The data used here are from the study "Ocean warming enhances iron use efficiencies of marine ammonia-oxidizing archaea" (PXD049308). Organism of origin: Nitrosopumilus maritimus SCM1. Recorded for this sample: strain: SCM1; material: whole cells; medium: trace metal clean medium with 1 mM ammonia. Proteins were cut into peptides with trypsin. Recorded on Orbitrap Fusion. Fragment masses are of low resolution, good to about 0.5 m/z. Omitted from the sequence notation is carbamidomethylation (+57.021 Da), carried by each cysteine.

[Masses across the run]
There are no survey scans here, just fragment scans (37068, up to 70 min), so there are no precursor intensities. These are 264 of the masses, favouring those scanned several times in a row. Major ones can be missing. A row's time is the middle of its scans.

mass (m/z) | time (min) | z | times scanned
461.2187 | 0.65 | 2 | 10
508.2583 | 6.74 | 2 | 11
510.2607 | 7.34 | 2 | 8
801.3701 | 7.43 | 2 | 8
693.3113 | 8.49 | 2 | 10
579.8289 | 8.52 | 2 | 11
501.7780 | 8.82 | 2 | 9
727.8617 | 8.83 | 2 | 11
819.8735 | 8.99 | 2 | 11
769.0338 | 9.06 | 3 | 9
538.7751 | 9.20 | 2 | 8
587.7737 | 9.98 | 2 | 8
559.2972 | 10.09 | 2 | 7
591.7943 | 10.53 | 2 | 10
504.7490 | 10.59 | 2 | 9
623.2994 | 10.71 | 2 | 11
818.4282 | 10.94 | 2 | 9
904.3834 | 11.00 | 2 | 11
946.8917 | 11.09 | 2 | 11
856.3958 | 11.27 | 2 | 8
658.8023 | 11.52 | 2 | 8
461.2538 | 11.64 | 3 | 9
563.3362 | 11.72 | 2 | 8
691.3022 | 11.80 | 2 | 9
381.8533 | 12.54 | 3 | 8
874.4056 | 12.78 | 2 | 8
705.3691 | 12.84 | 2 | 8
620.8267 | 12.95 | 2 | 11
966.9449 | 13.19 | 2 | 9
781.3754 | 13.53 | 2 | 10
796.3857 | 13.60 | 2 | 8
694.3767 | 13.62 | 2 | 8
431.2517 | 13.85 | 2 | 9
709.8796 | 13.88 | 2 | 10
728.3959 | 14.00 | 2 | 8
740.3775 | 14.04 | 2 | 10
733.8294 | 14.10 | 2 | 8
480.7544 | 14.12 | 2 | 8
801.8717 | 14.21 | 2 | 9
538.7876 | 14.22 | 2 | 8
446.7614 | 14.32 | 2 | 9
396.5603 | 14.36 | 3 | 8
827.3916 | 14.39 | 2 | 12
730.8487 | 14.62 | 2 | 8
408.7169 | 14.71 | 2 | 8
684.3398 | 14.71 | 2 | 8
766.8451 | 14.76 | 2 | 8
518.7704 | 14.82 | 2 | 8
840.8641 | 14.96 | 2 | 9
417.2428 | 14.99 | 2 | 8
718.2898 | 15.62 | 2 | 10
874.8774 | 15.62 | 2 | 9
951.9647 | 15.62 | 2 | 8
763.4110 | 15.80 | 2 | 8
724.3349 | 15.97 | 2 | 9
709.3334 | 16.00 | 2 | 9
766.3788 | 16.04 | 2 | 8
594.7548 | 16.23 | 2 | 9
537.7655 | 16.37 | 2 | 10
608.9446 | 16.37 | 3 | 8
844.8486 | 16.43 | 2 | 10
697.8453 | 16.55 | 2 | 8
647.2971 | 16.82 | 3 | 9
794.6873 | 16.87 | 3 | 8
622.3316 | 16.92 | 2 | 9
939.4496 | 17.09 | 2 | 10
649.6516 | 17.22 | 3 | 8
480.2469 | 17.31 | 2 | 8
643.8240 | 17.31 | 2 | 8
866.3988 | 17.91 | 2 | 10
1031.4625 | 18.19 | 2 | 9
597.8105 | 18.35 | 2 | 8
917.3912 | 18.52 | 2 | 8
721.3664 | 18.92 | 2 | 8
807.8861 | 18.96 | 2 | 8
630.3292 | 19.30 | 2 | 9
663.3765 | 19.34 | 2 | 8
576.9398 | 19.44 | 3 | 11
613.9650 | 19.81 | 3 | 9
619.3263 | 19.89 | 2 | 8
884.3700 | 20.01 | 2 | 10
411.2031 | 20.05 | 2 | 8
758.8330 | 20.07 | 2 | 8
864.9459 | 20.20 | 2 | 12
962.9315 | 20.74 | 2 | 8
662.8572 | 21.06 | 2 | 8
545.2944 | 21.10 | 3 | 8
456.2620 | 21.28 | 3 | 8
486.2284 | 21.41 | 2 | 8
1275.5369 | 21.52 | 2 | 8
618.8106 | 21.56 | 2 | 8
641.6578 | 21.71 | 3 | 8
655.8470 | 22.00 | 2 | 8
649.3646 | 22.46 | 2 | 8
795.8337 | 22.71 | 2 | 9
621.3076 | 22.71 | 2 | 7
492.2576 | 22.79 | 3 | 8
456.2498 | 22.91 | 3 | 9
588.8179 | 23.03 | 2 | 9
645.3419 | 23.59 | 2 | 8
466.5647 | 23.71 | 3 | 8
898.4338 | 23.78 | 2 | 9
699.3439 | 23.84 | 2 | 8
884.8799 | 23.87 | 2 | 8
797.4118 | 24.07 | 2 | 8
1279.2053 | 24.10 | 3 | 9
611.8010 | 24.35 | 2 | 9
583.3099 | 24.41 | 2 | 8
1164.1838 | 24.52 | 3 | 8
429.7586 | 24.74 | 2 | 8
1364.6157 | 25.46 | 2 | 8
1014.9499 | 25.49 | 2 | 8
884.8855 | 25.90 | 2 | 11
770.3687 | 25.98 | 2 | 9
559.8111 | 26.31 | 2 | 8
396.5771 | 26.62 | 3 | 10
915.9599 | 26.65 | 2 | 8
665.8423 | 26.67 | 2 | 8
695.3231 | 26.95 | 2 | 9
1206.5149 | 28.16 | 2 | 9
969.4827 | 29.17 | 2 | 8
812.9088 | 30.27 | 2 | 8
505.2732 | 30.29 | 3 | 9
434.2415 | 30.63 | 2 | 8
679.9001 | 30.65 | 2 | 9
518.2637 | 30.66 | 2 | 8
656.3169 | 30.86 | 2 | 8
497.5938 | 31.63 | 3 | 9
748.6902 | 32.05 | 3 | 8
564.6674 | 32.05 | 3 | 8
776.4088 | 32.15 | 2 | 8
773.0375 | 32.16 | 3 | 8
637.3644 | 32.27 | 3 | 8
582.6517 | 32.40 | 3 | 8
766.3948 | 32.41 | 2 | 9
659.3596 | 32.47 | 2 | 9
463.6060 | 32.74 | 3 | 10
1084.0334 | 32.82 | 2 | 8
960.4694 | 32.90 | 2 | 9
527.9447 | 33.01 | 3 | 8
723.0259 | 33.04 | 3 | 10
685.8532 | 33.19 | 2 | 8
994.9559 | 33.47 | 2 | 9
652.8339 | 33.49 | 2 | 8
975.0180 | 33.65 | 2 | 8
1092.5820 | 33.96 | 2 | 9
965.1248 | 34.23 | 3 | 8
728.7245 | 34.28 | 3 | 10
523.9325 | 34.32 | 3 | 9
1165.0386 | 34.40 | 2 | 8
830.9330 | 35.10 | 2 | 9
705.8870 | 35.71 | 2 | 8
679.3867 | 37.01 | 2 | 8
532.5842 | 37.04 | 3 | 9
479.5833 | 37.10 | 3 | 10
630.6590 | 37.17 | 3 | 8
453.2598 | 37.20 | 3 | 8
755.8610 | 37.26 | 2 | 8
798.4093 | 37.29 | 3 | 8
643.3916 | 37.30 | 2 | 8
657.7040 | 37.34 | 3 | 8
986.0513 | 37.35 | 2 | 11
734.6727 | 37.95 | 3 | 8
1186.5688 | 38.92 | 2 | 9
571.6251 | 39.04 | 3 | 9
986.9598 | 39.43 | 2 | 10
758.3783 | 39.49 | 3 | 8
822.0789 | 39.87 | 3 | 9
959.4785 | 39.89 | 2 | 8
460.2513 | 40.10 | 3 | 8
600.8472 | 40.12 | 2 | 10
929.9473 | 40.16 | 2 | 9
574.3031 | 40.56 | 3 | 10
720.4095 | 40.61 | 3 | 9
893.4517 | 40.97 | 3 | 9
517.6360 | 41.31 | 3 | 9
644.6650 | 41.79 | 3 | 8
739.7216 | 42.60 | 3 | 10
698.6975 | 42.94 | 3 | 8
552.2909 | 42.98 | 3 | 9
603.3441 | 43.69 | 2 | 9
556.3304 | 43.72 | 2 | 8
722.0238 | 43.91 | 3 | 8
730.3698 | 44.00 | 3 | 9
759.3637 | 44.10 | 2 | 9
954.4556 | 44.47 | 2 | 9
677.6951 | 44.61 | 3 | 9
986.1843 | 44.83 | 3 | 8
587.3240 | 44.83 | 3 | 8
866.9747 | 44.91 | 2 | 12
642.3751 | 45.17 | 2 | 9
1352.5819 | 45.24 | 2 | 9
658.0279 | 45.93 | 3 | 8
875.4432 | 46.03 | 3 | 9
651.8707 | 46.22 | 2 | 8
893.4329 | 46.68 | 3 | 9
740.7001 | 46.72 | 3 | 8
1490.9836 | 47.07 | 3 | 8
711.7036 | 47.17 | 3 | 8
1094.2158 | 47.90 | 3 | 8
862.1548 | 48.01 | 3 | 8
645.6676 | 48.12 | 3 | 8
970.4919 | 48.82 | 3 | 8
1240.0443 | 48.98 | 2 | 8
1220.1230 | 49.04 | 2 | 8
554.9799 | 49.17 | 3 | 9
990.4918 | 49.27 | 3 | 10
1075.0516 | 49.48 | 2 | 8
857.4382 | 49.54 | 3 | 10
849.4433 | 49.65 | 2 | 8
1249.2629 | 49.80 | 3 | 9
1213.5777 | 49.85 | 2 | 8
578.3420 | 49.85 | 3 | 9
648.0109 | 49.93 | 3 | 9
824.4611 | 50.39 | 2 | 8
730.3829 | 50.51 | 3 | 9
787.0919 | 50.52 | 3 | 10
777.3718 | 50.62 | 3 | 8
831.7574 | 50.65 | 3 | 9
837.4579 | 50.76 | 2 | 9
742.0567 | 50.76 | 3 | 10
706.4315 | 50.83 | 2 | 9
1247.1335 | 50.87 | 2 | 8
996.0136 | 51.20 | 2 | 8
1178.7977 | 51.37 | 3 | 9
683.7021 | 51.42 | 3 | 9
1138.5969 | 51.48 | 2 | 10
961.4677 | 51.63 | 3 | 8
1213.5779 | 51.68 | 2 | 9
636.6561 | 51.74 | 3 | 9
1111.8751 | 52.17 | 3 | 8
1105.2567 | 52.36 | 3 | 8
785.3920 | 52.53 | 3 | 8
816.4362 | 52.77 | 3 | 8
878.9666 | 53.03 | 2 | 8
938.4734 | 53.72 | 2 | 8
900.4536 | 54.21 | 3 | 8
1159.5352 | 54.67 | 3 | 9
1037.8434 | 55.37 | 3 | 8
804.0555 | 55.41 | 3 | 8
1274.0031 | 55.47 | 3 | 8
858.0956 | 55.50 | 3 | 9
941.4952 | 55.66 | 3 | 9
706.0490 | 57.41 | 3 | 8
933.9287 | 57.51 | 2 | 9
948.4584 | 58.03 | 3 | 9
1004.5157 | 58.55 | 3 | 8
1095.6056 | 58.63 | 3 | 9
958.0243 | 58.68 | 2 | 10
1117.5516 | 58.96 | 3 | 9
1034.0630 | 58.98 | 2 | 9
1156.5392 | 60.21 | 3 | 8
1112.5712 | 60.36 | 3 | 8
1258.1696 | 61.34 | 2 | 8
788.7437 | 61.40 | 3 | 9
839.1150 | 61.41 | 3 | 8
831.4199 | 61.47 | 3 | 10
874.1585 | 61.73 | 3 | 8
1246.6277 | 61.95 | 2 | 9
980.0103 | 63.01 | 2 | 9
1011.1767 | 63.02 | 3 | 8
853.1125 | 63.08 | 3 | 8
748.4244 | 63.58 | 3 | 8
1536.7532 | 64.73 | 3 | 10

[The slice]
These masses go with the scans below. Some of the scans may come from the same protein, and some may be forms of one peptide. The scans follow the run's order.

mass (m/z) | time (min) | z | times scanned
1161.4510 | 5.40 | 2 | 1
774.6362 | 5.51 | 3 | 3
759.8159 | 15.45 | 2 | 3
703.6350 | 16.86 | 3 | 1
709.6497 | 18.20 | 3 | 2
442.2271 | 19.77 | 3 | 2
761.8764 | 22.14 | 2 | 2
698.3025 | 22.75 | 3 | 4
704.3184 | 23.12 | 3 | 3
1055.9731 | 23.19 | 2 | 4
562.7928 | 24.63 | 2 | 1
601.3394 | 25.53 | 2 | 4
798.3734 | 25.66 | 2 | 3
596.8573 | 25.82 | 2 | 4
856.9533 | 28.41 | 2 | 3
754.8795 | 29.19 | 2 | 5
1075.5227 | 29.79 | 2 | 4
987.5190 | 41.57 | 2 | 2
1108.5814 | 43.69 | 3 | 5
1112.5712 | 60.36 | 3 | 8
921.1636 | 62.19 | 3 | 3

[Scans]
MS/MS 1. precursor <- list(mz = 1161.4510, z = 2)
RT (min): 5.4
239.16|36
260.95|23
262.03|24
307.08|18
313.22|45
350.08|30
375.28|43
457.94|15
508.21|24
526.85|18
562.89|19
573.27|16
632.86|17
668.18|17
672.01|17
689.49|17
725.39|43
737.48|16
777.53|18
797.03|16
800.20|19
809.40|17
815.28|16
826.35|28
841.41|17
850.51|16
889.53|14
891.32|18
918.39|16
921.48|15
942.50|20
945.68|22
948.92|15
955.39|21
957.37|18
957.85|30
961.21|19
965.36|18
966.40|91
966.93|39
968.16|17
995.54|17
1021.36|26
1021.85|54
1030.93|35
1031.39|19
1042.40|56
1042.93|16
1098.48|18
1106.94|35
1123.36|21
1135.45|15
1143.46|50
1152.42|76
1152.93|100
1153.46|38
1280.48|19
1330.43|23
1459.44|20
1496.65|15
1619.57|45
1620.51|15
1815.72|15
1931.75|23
Proposed sequence: FNEPSKCECQSETGCSNCK, probability 99%
From: DNA-directed RNA polymerase subunit Rpo3 (rpo3, A9A5C5)
Explained peaks: y2 307.08 | y4 508.21 | y5 668.18 | y6 725.39 | y7 826.35 | y8 955.39 | y9 1042.40 | y11 1330.43 | y12 1459.44 | y13 1619.57 | y16 1931.75 | y16²⁺ 966.40 | y17²⁺ 1030.93 | b2 262.03 | b10 1280.48 | b12 1496.65 | y7-NH3 809.40 | y16-H2O²⁺ 957.37 | y17-H2O²⁺ 1021.85 | b9-NH3 1135.45 | prec-H2O²⁺ 1152.93 | y13 isotope 1620.51

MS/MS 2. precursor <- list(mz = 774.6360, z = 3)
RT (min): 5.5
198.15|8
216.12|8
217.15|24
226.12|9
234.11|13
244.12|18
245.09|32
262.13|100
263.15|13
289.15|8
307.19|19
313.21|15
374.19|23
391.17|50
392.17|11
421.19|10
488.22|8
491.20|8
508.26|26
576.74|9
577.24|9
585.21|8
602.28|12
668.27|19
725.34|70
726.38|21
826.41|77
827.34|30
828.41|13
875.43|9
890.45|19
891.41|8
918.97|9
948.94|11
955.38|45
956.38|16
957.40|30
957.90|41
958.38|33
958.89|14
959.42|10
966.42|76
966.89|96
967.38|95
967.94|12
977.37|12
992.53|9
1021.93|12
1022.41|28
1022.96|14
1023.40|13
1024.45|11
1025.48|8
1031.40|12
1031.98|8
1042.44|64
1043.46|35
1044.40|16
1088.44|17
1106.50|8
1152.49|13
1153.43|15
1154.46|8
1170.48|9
The same neutral mass as scan 1, in a different charge state and at about the same time. Recurring here: that scan's y2, y4, y5, y6, y7, y8, y9 and y16²⁺.
Proposed sequence: FNEPSKCECQSETGCSNCK, probability 99%
From: DNA-directed RNA polymerase subunit Rpo3 (rpo3, A9A5C5)
Explained peaks: y2 307.19 | y3 421.19 | y4 508.26 | y5 668.27 | y6 725.34 | y7 826.41 | y8 955.38 | y9 1042.44 | y10 1170.48 | y16²⁺ 966.42 | b2 262.13 | b3 391.17 | b4 488.22 | b8 992.53 | b9 1152.49 | y2-H2O 289.15 | y4-NH3 491.20 | y10-NH3 1153.43 | y17-H2O²⁺ 1021.93 | b2-H2O 244.12 | b2-NH3 245.09 | b3-NH3 374.19 | a2 234.11 | b9²⁺ or y10-H2O²⁺ 576.74 | b3 isotope 392.17 | y6 isotope 726.38 | y7 isotope 827.34 | y8 isotope 956.38 | y9 isotope 1043.46 | y10-NH3 isotope 1154.46

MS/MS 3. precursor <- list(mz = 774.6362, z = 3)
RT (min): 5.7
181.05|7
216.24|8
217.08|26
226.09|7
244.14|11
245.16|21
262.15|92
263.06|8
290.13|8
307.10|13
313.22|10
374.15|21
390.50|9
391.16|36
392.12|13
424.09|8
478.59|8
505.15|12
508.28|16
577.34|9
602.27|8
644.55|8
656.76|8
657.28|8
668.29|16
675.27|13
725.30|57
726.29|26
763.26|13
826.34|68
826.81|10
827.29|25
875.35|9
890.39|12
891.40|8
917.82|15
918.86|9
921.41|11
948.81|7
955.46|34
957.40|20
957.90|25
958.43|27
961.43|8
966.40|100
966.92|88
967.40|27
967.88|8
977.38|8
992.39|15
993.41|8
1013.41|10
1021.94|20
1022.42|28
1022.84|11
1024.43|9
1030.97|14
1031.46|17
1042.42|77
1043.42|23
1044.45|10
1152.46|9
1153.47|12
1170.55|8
The same precursor as scan 2 and at about the same time. The peaks in common include that scan's y4, y5, y6, y7, y8, y9, y10 and y16²⁺.
Proposed sequence: FNEPSKCECQSETGCSNCK, probability 99%
From: DNA-directed RNA polymerase subunit Rpo3 (rpo3, A9A5C5)
Explained peaks: y2 307.10 | y4 508.28 | y5 668.29 | y6 725.30 | y7 826.34 | y8 955.46 | y9 1042.42 | y10 1170.55 | y15²⁺ 917.82 | y16²⁺ 966.40 | y17²⁺ 1030.97 | b2 262.15 | b3 391.16 | b8 992.39 | b9 1152.46 | y2-NH3 290.13 | y9-H2O 1024.43 | y10-NH3 1153.47 | y11-H2O²⁺ 656.76 | y16-H2O²⁺ 957.40 | y17-H2O²⁺ 1021.94 | b2-H2O 244.14 | b2-NH3 245.16 | b3-NH3 374.15 | b3 isotope 392.12 | y6 isotope 726.29 | b8 isotope 993.41 | y9 isotope 1043.42

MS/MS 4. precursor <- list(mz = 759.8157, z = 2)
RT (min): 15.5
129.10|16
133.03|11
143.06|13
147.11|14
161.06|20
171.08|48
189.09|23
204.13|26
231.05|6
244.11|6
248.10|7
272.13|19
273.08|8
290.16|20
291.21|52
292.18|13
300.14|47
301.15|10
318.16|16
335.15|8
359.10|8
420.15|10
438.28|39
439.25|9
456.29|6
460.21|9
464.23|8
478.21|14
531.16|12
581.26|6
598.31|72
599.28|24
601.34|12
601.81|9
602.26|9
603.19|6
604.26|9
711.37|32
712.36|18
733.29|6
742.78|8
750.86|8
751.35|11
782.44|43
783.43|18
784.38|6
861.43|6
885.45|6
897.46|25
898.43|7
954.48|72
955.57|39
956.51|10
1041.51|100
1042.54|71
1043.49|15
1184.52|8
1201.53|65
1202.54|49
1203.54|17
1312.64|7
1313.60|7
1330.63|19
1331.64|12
Proposed sequence: STECSGDALCFSGK, probability 99%
From: Excalibur domain protein (Nmar_1467, A9A3V1)
Explained peaks: y1 147.11 | y2 204.13 | y3 291.21 | y4 438.28 | y5 598.31 | y6 711.37 | y7 782.44 | y8 897.46 | y9 954.48 | y10 1041.51 | y11 1201.53 | y11²⁺ 601.34 | y12 1330.63 | b2 189.09 | b3 318.16 | b4 478.21 | y1-H2O 129.10 | y5-NH3 581.26 | y11-NH3 1184.52 | y12-H2O 1312.64 | y12-NH3 1313.60 | b2-H2O 171.08 | b3-H2O 300.14 | b4-H2O 460.21 | b6-H2O 604.26 | a2 161.06 | a3 290.16 | prec-H2O²⁺ 750.86 | y4 isotope 439.25 | y5 isotope 599.28 | y6 isotope 712.36 | y7 isotope 783.43 | y8 isotope 898.43 | y9 isotope 955.57 | y10 isotope 1042.54 | y11 isotope 1202.54 | y12 isotope 1331.64

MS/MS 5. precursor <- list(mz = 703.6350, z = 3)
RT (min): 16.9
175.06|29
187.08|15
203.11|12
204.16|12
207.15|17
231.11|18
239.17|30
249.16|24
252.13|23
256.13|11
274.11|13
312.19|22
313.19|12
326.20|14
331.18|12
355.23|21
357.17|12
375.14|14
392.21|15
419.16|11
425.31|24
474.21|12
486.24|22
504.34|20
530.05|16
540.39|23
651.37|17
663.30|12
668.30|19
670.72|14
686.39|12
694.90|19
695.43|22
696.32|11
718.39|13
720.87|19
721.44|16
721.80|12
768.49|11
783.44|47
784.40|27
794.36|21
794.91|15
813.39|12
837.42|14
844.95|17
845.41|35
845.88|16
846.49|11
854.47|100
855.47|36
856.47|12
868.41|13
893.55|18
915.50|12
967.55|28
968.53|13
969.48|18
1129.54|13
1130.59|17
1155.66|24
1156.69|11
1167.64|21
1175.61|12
Proposed sequence: EGSFTM(ox)DDNELADQDIHR, probability 99%
From: Deoxyhypusine synthase (Nmar_0648, A9A3B5)
Explained peaks: y1 175.06 | y2 312.19 | y3 425.31 | y4 540.39 | y5 668.30 | y6 783.44 | y6²⁺ 392.21 | y7 854.47 | y8 967.55 | y11²⁺ 663.30 | y12²⁺ 720.87 | y13²⁺ 794.36 | y14²⁺ 844.95 | b2 187.08 | b3 274.11 | y7-NH3 837.42 | b3-H2O 256.13 | y5-NH3 or b6-H2O 651.37 | y7 isotope 855.47 | y8 isotope 968.53

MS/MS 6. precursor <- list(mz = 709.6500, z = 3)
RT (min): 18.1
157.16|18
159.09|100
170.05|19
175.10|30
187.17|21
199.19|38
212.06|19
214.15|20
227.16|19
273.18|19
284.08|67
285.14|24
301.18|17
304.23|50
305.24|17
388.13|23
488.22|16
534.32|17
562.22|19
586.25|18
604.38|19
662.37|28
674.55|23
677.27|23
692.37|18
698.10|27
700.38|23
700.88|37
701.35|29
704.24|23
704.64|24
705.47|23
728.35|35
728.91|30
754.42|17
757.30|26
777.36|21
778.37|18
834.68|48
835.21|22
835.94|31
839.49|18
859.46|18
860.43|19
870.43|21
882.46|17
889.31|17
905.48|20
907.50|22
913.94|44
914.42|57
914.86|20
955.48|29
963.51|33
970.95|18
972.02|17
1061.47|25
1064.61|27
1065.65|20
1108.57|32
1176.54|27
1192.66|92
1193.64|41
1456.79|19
Proposed sequence: WNSANVSM(ox)LTETDKDDER, probability 99%
From: DNA-directed RNA polymerase subunit Rpo3 (rpo3, A9A5C5)
Explained peaks: y1 175.10 | y2 304.23 | y4 534.32 | y5 662.37 | y6 777.36 | y9 1108.57 | y12²⁺ 728.35 | y14²⁺ 834.68 | y15²⁺ 870.43 | y16²⁺ 913.94 | y17²⁺ 970.95 | b2 301.18 | b3 388.13 | y1-H2O 157.16 | y7-H2O 860.43 | b2-NH3 284.08 | b8-NH3 889.31 | a2 273.18 | imm. W 159.09

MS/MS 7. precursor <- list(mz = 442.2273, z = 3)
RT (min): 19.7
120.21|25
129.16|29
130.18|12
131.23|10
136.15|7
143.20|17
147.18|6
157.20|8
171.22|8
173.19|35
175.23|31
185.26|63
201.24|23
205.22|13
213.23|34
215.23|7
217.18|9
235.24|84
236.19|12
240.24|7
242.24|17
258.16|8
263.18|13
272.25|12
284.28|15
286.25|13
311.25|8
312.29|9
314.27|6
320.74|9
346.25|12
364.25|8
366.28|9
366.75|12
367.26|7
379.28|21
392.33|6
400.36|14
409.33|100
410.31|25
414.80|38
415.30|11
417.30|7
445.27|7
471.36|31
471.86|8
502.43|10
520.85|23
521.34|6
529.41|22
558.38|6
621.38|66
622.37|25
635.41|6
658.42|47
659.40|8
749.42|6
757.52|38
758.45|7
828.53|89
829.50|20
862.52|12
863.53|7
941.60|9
Proposed sequence: DFTVLQPDPHR, probability 99%
From: Excalibur domain protein (Nmar_1467, A9A3V1)
Explained peaks: y1 175.23 | y2 312.29 | y3 409.33 | y3²⁺ 205.22 | y5 621.38 | y5²⁺ 311.25 | y6 749.42 | y7 862.52 | b2 263.18 | b3 364.25 | b3-H2O 346.25 | b4-H2O 445.27 | b5-H2O 558.38 | a2 235.24 | imm. F 120.21 | y3 isotope 410.31 | y5 isotope 622.37 | y7 isotope 863.53

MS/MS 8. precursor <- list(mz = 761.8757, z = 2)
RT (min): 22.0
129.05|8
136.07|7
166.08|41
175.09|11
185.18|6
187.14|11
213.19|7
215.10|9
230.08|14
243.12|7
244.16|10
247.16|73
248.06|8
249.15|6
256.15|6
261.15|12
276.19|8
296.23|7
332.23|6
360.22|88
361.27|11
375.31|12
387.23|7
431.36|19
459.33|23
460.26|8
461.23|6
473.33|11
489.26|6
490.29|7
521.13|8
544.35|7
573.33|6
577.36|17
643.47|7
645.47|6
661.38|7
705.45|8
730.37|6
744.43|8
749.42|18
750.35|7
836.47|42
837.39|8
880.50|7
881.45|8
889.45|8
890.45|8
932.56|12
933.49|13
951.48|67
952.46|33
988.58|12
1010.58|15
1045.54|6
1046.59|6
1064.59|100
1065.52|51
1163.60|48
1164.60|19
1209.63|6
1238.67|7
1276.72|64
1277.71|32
Proposed sequence: VM(ox)LVLDSGDSDVTR, probability 99%
From: DNA-directed RNA polymerase subunit Rpo3 (rpo3, A9A5C5)
Explained peaks: y1 175.09 | y2 276.19 | y3 375.31 | y4 490.29 | y5 577.36 | y7 749.42 | y8 836.47 | y9 951.48 | y10 1064.59 | y11 1163.60 | y12 1276.72 | b2 247.16 | b3 360.22 | b4 459.33 | y4-NH3 473.33 | y9-H2O 933.49 | y11-H2O²⁺ 573.33 | a3 332.23 | a4 431.36 | a5 544.35 | b3 isotope 361.27 | b4 isotope 460.26 | y7 isotope 750.35 | y8 isotope 837.39 | y9 isotope 952.46 | y10 isotope 1065.52 | y11 isotope 1164.60 | y12 isotope 1277.71

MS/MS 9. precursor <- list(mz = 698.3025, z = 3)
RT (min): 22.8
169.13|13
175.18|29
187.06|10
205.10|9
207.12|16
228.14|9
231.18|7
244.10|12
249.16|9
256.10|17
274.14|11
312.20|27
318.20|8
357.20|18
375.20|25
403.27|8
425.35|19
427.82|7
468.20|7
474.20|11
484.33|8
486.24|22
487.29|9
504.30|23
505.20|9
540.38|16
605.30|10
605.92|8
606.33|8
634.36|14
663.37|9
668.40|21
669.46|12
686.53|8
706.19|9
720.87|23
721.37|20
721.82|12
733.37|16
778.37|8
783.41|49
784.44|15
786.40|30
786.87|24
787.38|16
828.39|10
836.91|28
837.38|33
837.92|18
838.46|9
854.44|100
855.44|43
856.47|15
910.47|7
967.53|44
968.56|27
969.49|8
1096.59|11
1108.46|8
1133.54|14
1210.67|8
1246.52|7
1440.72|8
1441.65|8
Compared with scan 5, the neutral mass is about 16.00 Da lighter. Recurring here: scan 5's y3, y4, y5, y6, y7, y8, y11²⁺ and y12²⁺. Moved by the same mass, divided by the ion's charge: that scan's y13²⁺ to 786.40, y14²⁺ to 836.91.
Proposed sequence: EGSFTMDDNELADQDIHR, probability 99%
From: Deoxyhypusine synthase (Nmar_0648, A9A3B5)
Explained peaks: y1 175.18 | y2 312.20 | y3 425.35 | y4 540.38 | y5 668.40 | y6 783.41 | y7 854.44 | y7²⁺ 427.82 | y8 967.53 | y8²⁺ 484.33 | y9 1096.59 | y10 1210.67 | y10²⁺ 605.92 | y11²⁺ 663.37 | y12 1440.72 | y12²⁺ 720.87 | y13²⁺ 786.40 | y14²⁺ 836.91 | y15²⁺ 910.47 | b2 187.06 | b3 274.14 | b2-H2O 169.13 | b3-H2O 256.10 | b4-H2O 403.27 | b5-H2O 504.30 | b10-H2O 1108.46 | b5-H2O isotope 505.20 | y6 isotope 784.44 | y7 isotope 855.44 | y8 isotope 968.56 | y12 isotope 1441.65

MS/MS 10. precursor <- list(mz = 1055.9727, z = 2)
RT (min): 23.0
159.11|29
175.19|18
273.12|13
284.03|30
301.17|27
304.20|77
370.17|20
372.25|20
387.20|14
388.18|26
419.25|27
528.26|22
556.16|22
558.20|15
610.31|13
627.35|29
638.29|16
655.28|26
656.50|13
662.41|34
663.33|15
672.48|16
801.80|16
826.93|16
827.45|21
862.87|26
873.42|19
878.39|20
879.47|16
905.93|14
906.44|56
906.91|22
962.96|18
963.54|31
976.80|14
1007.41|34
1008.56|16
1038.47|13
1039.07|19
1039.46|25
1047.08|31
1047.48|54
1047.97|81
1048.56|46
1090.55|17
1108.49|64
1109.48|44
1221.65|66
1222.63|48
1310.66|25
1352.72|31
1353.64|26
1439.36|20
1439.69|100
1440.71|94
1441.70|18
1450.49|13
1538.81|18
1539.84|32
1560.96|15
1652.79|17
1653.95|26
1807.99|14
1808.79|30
Compared with scan 6, this peptide measures about 16.00 Da lighter. Recurring here: scan 6's b2, b3, y1, y2, y5 and y9. Shifted by that mass, divided by the ion's charge: scan 6's y14²⁺ to 826.93, y16²⁺ to 905.93, y17²⁺ to 962.96.
Proposed sequence: WNSANVSMLTETDKDDER, probability 99%
From: DNA-directed RNA polymerase subunit Rpo3 (rpo3, A9A5C5)
Explained peaks: y1 175.19 | y2 304.20 | y3 419.25 | y5 662.41 | y7 878.39 | y8 1007.41 | y9 1108.49 | y10 1221.65 | y11 1352.72 | y12 1439.69 | y13 1538.81 | y14 1652.79 | y14²⁺ 826.93 | y16²⁺ 905.93 | y17²⁺ 962.96 | b2 301.17 | b3 388.18 | b6 672.48 | y9-H2O 1090.55 | b3-H2O 370.17 | b5-NH3 556.16 | b6-NH3 655.28 | b8-NH3 873.42 | a2 273.12 | prec-H2O²⁺ 1047.08 | y5 isotope 663.33 | y8 isotope 1008.56 | y9 isotope 1109.48 | y10 isotope 1222.63 | y11 isotope 1353.64 | y12 isotope 1440.71

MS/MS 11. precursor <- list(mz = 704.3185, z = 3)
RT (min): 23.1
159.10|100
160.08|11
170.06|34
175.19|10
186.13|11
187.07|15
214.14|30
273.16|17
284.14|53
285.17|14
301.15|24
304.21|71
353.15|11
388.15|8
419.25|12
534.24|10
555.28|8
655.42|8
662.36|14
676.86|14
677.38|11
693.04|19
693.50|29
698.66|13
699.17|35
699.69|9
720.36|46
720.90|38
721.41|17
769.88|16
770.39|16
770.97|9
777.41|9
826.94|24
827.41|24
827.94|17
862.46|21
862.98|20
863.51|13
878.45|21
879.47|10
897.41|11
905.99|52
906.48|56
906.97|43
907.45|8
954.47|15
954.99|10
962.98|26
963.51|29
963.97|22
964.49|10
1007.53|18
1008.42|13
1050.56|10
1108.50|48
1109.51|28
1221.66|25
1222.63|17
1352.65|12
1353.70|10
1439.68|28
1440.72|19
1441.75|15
The same neutral mass as scan 10, in a different charge state and at about the same time. Shared peaks include scan 10's y8, y9, y10, y11, y12, y14²⁺, y16²⁺ and y17²⁺.
Proposed sequence: WNSANVSMLTETDKDDER, probability 99%
From: DNA-directed RNA polymerase subunit Rpo3 (rpo3, A9A5C5)
Explained peaks: y1 175.19 | y2 304.21 | y3 419.25 | y4 534.24 | y5 662.36 | y6 777.41 | y7 878.45 | y8 1007.53 | y9 1108.50 | y10 1221.66 | y11 1352.65 | y11²⁺ 676.86 | y12 1439.68 | y12²⁺ 720.36 | y13²⁺ 769.88 | y14²⁺ 826.94 | y16²⁺ 905.99 | y17²⁺ 962.98 | b2 301.15 | b3 388.15 | b2-NH3 284.14 | b6-NH3 655.42 | a2 273.16 | y15²⁺ or a8 862.46 | prec-H2O³⁺ 698.66 | imm. W 159.10 | y7 isotope 879.47 | y8 isotope 1008.42 | y9 isotope 1109.51 | y10 isotope 1222.63 | y11 isotope 1353.70 | y12 isotope 1440.72

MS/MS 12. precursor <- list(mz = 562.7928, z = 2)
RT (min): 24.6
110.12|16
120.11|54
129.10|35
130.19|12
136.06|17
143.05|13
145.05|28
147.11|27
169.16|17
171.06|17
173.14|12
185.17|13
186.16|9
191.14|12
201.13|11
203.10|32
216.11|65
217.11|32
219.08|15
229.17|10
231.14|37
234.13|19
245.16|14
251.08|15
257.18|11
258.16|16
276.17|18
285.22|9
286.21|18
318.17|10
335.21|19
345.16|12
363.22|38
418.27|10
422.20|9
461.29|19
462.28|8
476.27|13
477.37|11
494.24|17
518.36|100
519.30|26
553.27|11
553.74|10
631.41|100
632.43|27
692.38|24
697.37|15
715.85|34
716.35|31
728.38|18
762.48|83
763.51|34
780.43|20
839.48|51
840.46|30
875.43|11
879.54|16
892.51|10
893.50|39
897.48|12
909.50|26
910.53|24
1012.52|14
Proposed sequence: SGAFMIGGGISK, probability 99%
From: Deoxyhypusine synthase (Nmar_0648, A9A3B5)
Explained peaks: y1 147.11 | y2 234.13 | y5 461.29 | y6 518.36 | y7 631.41 | y8 762.48 | y9 909.50 | b2 145.05 | b3 216.11 | b4 363.22 | b5 494.24 | y1-H2O 129.10 | y9-NH3 892.51 | b4-H2O 345.16 | b5-H2O 476.27 | a4 335.21 | prec-H2O²⁺ 553.74 | imm. F 120.11 | y7 isotope 632.43 | y8 isotope 763.51

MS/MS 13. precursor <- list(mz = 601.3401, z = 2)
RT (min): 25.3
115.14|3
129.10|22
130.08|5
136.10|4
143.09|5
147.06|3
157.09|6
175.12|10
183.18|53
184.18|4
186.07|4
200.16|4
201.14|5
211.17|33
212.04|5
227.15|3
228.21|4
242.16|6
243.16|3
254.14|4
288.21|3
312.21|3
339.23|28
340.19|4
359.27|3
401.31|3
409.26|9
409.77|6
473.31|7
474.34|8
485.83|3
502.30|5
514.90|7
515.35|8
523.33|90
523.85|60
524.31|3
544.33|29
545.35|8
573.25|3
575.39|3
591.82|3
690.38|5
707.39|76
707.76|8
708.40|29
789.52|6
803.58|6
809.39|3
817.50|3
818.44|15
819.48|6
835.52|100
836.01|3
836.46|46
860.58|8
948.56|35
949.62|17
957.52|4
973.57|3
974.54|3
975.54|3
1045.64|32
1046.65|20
Proposed sequence: GVPLQYANALR, probability 99%
From: DNA-directed RNA polymerase subunit Rpo3 (rpo3, A9A5C5)
Explained peaks: y1 175.12 | y2 288.21 | y3 359.27 | y4 473.31 | y5 544.33 | y6 707.39 | y7 835.52 | y8 948.56 | y9 1045.64 | y9²⁺ 523.33 | b3 254.14 | y6-NH3 690.38 | y7-H2O 817.50 | y7-NH3 818.44 | a2 129.10 | a4 339.23 | imm. Y 136.10 | y5 isotope 545.35 | y7-NH3 isotope 819.48 | y8 isotope 949.62 | y9 isotope 1046.65

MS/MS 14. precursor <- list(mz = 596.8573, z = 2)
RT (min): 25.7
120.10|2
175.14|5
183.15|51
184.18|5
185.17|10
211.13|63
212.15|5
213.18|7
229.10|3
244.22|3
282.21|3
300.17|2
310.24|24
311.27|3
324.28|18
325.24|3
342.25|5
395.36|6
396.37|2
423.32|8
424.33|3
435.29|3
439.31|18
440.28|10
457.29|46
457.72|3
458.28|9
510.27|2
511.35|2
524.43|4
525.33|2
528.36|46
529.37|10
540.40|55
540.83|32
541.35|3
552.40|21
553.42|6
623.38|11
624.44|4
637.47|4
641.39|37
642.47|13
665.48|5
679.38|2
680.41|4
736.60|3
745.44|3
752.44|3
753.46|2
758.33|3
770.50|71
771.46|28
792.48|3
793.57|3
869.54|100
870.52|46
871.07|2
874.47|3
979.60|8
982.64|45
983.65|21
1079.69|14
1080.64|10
Proposed sequence: IPIVELAPGQR, probability 99%
From: DNA-directed RNA polymerase subunit Rpo3 (rpo3, A9A5C5)
Explained peaks: y1 175.14 | y4 457.29 | y5 528.36 | y6 641.39 | y7 770.50 | y8 869.54 | y8²⁺ 435.29 | y9 982.64 | y10 1079.69 | y10²⁺ 540.40 | b2 211.13 | b3 324.28 | b4 423.32 | b5 552.40 | b6 665.48 | b7 736.60 | y3-H2O 342.25 | y4-H2O 439.31 | y6-H2O 623.38 | y7-H2O 752.44 | a2 183.15 | a4 395.36 | a5 524.43 | a6 637.47 | b4 isotope 424.33 | y5 isotope 529.37 | b5 isotope 553.42 | y6 isotope 642.47 | y7 isotope 771.46 | y8 isotope 870.52 | y9 isotope 983.65 | y10 isotope 1080.64

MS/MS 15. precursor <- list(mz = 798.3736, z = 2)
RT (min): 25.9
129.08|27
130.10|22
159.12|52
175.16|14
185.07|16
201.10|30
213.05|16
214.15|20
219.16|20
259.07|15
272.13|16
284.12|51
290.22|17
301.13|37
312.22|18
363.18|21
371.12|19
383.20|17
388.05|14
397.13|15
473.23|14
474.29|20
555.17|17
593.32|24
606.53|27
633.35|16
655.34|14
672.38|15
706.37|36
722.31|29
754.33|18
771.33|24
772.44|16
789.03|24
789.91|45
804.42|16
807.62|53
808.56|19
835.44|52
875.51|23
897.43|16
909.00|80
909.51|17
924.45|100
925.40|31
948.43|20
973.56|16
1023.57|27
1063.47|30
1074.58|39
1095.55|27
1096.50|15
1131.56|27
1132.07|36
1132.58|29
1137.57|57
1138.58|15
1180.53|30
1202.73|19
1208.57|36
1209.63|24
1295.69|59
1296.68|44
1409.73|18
Relative to scan 10, the neutral mass is about 515.20 Da lighter. Shared peaks include that scan's b2, b3 and b6. Moved by the same mass: that scan's y7 to 363.18 (y3 here), y9 to 593.32 (y5 here), y10 to 706.37 (y6 here), y12 to 924.45 (y8 here), y13 to 1023.57 (y9 here).
Proposed sequence: WNSANVSMLTETDK, probability 99%
From: DNA-directed RNA polymerase subunit Rpo3 (rpo3, A9A5C5)
Explained peaks: y3 363.18 | y5 593.32 | y6 706.37 | y8 924.45 | y9 1023.57 | y10 1137.57 | y11 1208.57 | y12 1295.69 | y13 1409.73 | b2 301.13 | b3 388.05 | b6 672.38 | y1-H2O 129.08 | y4-H2O 474.29 | b2-NH3 284.12 | b3-NH3 371.12 | b5-H2O 555.17 | b6-NH3 655.34 | y8 isotope 925.40 | y10 isotope 1138.58 | y11 isotope 1209.63 | y12 isotope 1296.68

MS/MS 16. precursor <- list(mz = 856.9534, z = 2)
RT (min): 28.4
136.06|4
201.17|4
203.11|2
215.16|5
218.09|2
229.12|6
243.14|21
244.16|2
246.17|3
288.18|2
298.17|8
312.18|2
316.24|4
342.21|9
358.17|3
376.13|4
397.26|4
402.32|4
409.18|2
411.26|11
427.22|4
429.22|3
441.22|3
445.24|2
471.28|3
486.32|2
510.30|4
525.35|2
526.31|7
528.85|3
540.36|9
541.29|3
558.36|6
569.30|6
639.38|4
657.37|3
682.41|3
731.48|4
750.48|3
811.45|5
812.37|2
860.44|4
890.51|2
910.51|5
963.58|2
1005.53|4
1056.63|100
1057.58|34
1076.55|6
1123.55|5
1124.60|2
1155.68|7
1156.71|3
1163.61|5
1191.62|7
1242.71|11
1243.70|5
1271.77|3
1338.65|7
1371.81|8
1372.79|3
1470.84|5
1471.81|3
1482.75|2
Proposed sequence: IEVESVPVENEIEVK, probability 99%
From: Excalibur domain protein (Nmar_1467, A9A3V1)
Explained peaks: y2 246.17 | y6 731.48 | y7 860.44 | y9 1056.63 | y9²⁺ 528.85 | y10 1155.68 | y11 1242.71 | y12 1371.81 | y13 1470.84 | b2 243.14 | b3 342.21 | b5 558.36 | b6 657.37 | b12 1338.65 | y2-NH3 229.12 | y3-NH3 358.17 | b5-H2O 540.36 | b6-H2O 639.38 | a2 215.16 | y9 isotope 1057.58 | y10 isotope 1156.71 | y11 isotope 1243.70 | y12 isotope 1372.79 | y13 isotope 1471.81

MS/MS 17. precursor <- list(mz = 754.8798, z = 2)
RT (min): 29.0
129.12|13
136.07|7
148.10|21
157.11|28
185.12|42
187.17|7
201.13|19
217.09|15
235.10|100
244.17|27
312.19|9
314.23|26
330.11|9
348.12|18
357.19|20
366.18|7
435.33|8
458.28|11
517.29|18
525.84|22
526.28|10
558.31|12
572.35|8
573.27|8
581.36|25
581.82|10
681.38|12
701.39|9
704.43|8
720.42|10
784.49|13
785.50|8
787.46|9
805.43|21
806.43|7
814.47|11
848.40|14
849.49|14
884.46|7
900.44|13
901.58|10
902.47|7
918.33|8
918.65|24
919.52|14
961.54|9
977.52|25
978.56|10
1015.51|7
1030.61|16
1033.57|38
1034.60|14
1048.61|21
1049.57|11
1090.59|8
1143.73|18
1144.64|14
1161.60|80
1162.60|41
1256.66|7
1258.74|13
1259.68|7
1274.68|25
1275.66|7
Proposed sequence: LAEFKDTIDQISE, probability 98%
From: DNA-directed RNA polymerase subunit Rpo3 (rpo3, A9A5C5)
Explained peaks: y1 148.10 | y2 235.10 | y3 348.12 | y9 1048.61 | b2 185.12 | b3 314.23 | b8 918.65 | b9 1033.57 | b9²⁺ 517.29 | b10 1161.60 | b10²⁺ 581.36 | b11 1274.68 | b12²⁺ 681.38 | y2-H2O 217.09 | y4-H2O 458.28 | y5-H2O 573.27 | b5-NH3 572.35 | b8-H2O 900.44 | b9-H2O 1015.51 | b11-H2O 1256.66 | a2 157.11 | b6 or y6 704.43 | b7-H2O or y7-H2O 787.46 | y7 or b7 805.43 | b8-H2O isotope 901.58 | b8 isotope 919.52 | b9 isotope 1034.60 | y9 isotope 1049.57 | b10 isotope 1162.60 | b11 isotope 1275.66

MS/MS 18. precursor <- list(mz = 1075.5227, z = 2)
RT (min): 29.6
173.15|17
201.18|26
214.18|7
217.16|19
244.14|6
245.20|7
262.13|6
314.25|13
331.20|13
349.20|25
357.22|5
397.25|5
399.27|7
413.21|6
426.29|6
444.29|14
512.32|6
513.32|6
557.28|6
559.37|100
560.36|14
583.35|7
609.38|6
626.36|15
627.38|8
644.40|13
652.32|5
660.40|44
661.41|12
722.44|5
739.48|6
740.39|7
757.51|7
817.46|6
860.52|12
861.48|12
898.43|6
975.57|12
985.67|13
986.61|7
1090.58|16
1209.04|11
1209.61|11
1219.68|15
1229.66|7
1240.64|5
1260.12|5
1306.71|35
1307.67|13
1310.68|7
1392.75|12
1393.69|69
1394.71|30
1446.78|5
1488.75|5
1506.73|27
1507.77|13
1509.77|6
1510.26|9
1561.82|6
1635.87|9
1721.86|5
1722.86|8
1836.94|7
Proposed sequence: TVLSNELSSEDDSITPISDK, probability 99%
From: DNA-directed RNA polymerase subunit Rpo3 (rpo3, A9A5C5)
Explained peaks: y2 262.13 | y3 349.20 | y5 559.37 | y6 660.40 | y8 860.52 | y9 975.57 | y10 1090.58 | y11 1219.68 | y12 1306.71 | y13 1393.69 | y14 1506.73 | y15 1635.87 | y17 1836.94 | b2 201.18 | b3 314.25 | b6 644.40 | b7 757.51 | y2-H2O 244.14 | y2-NH3 245.20 | y3-H2O 331.20 | y4-H2O 444.29 | y14-H2O 1488.75 | b6-H2O 626.36 | b7-H2O 739.48 | b7-NH3 740.39 | a2 173.15 | y5 isotope 560.36 | y6 isotope 661.41 | y12 isotope 1307.67 | y13 isotope 1394.71 | y14 isotope 1507.77

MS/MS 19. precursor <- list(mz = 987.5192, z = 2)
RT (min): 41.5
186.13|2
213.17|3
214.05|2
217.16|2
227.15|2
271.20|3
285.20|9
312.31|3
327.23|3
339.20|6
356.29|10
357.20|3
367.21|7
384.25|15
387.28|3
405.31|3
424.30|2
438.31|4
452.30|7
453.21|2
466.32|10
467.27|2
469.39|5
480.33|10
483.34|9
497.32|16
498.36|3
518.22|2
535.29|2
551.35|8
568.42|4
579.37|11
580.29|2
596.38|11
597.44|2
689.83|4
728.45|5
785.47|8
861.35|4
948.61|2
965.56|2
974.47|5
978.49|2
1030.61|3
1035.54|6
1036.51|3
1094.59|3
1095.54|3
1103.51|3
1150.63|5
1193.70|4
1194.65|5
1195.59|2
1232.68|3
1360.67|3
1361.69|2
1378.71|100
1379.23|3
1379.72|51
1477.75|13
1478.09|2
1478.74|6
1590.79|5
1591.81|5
Proposed sequence: LGNVLVPMDSYGPLIEEK, probability 99%
From: Deoxyhypusine synthase (Nmar_0648, A9A3B5)
Explained peaks: y3 405.31 | y6 728.45 | y7 785.47 | y8 948.61 | y9 1035.54 | y10 1150.63 | y12 1378.71 | y12²⁺ 689.83 | y13 1477.75 | y14 1590.79 | b3 285.20 | b4 384.25 | b5 497.32 | b6 596.38 | y3-H2O 387.28 | y12-H2O 1360.67 | b4-NH3 367.21 | b5-NH3 480.33 | b6-NH3 579.37 | a4 356.29 | a5 469.39 | a6 568.42 | b5 isotope 498.36 | b6-NH3 isotope 580.29 | b6 isotope 597.44 | y9 isotope 1036.51 | y14 isotope 1591.81

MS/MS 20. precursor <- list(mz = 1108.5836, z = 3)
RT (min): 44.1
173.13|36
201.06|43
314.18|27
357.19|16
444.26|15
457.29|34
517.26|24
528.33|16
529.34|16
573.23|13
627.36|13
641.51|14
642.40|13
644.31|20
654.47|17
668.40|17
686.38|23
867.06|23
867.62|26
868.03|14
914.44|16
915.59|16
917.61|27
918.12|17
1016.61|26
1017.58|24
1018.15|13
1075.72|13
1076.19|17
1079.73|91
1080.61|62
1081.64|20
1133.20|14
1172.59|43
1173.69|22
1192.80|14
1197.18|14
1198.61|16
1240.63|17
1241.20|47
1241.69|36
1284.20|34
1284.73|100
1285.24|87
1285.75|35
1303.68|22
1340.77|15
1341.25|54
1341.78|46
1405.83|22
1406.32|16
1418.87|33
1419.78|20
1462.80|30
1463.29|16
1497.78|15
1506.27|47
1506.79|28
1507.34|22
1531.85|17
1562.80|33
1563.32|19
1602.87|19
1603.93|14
Against scan 18, the neutral mass is about 1173.70 Da heavier. Shared peaks include that scan's b2, b3 and b6.
Proposed sequence: TVLSNELSSEDDSITPISDKIPIVELAPGQR, probability 90%
From: DNA-directed RNA polymerase subunit Rpo3 (rpo3, A9A5C5)
Explained peaks: y4 457.29 | y5 528.33 | y6 641.51 | y10 1079.73 | y11 1192.80 | y16²⁺ 867.06 | y17²⁺ 917.61 | y22²⁺ 1197.18 | y23²⁺ 1240.63 | y24²⁺ 1284.20 | y25²⁺ 1340.77 | y29²⁺ 1562.80 | b2 201.06 | b3 314.18 | b6 644.31 | y12-NH3 1303.68 | y30-H2O²⁺ 1602.87 | b6-NH3 627.36 | b9-NH3 914.44 | a2 173.13 | y10 isotope 1080.61

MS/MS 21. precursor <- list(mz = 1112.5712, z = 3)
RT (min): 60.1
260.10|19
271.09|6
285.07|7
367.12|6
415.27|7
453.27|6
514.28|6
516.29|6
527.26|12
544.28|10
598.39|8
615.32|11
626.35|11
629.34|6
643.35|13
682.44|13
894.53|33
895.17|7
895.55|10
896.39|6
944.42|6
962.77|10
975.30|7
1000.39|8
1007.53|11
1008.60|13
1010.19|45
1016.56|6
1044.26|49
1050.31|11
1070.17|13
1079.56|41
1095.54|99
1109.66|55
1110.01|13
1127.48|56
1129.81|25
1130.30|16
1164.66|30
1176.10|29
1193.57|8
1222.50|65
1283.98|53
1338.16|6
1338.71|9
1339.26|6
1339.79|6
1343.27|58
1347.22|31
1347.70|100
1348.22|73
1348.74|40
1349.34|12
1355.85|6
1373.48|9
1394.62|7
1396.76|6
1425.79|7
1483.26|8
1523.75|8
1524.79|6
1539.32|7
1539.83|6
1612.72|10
Proposed sequence: VCLNGVPVFAVDTVDIIENSSVLPDEGLAHR, probability 90%
From: DNA-directed RNA polymerase subunit Rpo3 (rpo3, A9A5C5)
Explained peaks: y6 682.44 | y8 894.53 | y9 1007.53 | y11 1193.57 | y13 1394.62 | y14 1523.75 | y25²⁺ 1347.22 | y26²⁺ 1396.76 | y30³⁺ 1079.56 | b2 260.10 | b5 544.28 | b6 643.35 | y25-H2O²⁺ 1338.16 | b5-NH3 527.26 | b6-NH3 626.35 | b13-NH3 1355.85 | b18-H2O²⁺ 962.77 | a5 516.29 | a6 615.32 | y14 isotope 1524.79

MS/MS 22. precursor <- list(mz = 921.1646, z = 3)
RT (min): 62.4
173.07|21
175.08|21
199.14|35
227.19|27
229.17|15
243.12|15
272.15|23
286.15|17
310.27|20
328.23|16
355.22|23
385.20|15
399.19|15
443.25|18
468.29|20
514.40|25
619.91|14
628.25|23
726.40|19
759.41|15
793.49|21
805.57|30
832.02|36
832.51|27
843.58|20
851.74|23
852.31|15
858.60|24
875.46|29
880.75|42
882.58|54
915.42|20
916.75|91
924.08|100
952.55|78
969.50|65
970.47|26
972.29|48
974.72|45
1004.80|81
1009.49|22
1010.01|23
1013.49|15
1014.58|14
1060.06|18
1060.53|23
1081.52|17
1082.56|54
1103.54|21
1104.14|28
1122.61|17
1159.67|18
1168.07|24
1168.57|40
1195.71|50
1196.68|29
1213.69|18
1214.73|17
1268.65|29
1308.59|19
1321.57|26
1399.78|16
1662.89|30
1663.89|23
Proposed sequence: ILTVESTGALNPEQIILSGVEEVGHR, probability 99%
From: DNA-directed RNA polymerase subunit Rpo3 (rpo3, A9A5C5)
Explained peaks: y1 175.08 | y4 468.29 | y6 726.40 | y8 882.58 | y9 969.50 | y10 1082.56 | y11 1195.71 | y15 1662.89 | y15²⁺ 832.02 | y20²⁺ 1060.53 | y21²⁺ 1103.54 | y22²⁺ 1168.57 | y24²⁺ 1268.65 | b2 227.19 | b3 328.23 | y18-H2O²⁺ 972.29 | b3-H2O 310.27 | b11-H2O 1081.52 | a2 199.14 | y19²⁺ or b20-H2O²⁺ 1009.49 | prec-H2O³⁺ 915.42 | y9 isotope 970.47 | y15 isotope 1663.89

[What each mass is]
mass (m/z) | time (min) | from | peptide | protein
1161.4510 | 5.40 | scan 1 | FNEPSKCECQSETGCSNCK | rpo3
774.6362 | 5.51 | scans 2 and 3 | FNEPSKCECQSETGCSNCK | rpo3
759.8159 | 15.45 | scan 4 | STECSGDALCFSGK | Excalibur domain protein (A9A3V1)
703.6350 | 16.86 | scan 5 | EGSFTM(ox)DDNELADQDIHR | Deoxyhypusine synthase (A9A3B5)
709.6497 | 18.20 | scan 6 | WNSANVSM(ox)LTETDKDDER | rpo3
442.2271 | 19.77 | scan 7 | DFTVLQPDPHR | Excalibur domain protein (A9A3V1)
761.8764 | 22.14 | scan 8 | VM(ox)LVLDSGDSDVTR | rpo3
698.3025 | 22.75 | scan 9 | EGSFTMDDNELADQDIHR | Deoxyhypusine synthase (A9A3B5)
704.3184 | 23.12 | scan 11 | WNSANVSMLTETDKDDER | rpo3
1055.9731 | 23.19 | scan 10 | WNSANVSMLTETDKDDER | rpo3
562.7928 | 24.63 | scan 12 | SGAFMIGGGISK | Deoxyhypusine synthase (A9A3B5)
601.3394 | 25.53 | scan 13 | GVPLQYANALR | rpo3
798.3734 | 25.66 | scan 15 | WNSANVSMLTETDK | rpo3
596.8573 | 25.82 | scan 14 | IPIVELAPGQR | rpo3
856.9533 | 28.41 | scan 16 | IEVESVPVENEIEVK | Excalibur domain protein (A9A3V1)
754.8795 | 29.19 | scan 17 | LAEFKDTIDQISE | rpo3
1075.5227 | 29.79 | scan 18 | TVLSNELSSEDDSITPISDK | rpo3
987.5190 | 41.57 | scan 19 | LGNVLVPMDSYGPLIEEK | Deoxyhypusine synthase (A9A3B5)
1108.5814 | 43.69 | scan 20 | TVLSNELSSEDDSITPISDKIPIVELAPGQR | rpo3
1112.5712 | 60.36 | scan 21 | VCLNGVPVFAVDTVDIIENSSVLPDEGLAHR | rpo3
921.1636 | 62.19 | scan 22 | ILTVESTGALNPEQIILSGVEEVGHR | rpo3

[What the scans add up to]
- Scans 1, 2, 3, 6, 8, 10, 11, 13, 14, 15, 17, 18, 20, 21 and 22: 11 peptides of DNA-directed RNA polymerase subunit Rpo3 (rpo3, A9A5C5). These scans cover residues 29-39, 41-71, 84-147 and 165-221 of its 221 residues.
- Scans 4, 7 and 16: 3 peptides of Excalibur domain protein (Nmar_1467, A9A3V1). These scans cover residues 40-54, 76-89 and 237-247 of its 259 residues.
- Scans 5, 9, 12 and 19: 3 peptides of Deoxyhypusine synthase (Nmar_0648, A9A3B5). These scans cover residues 104-139 and 229-240 of its 313 residues.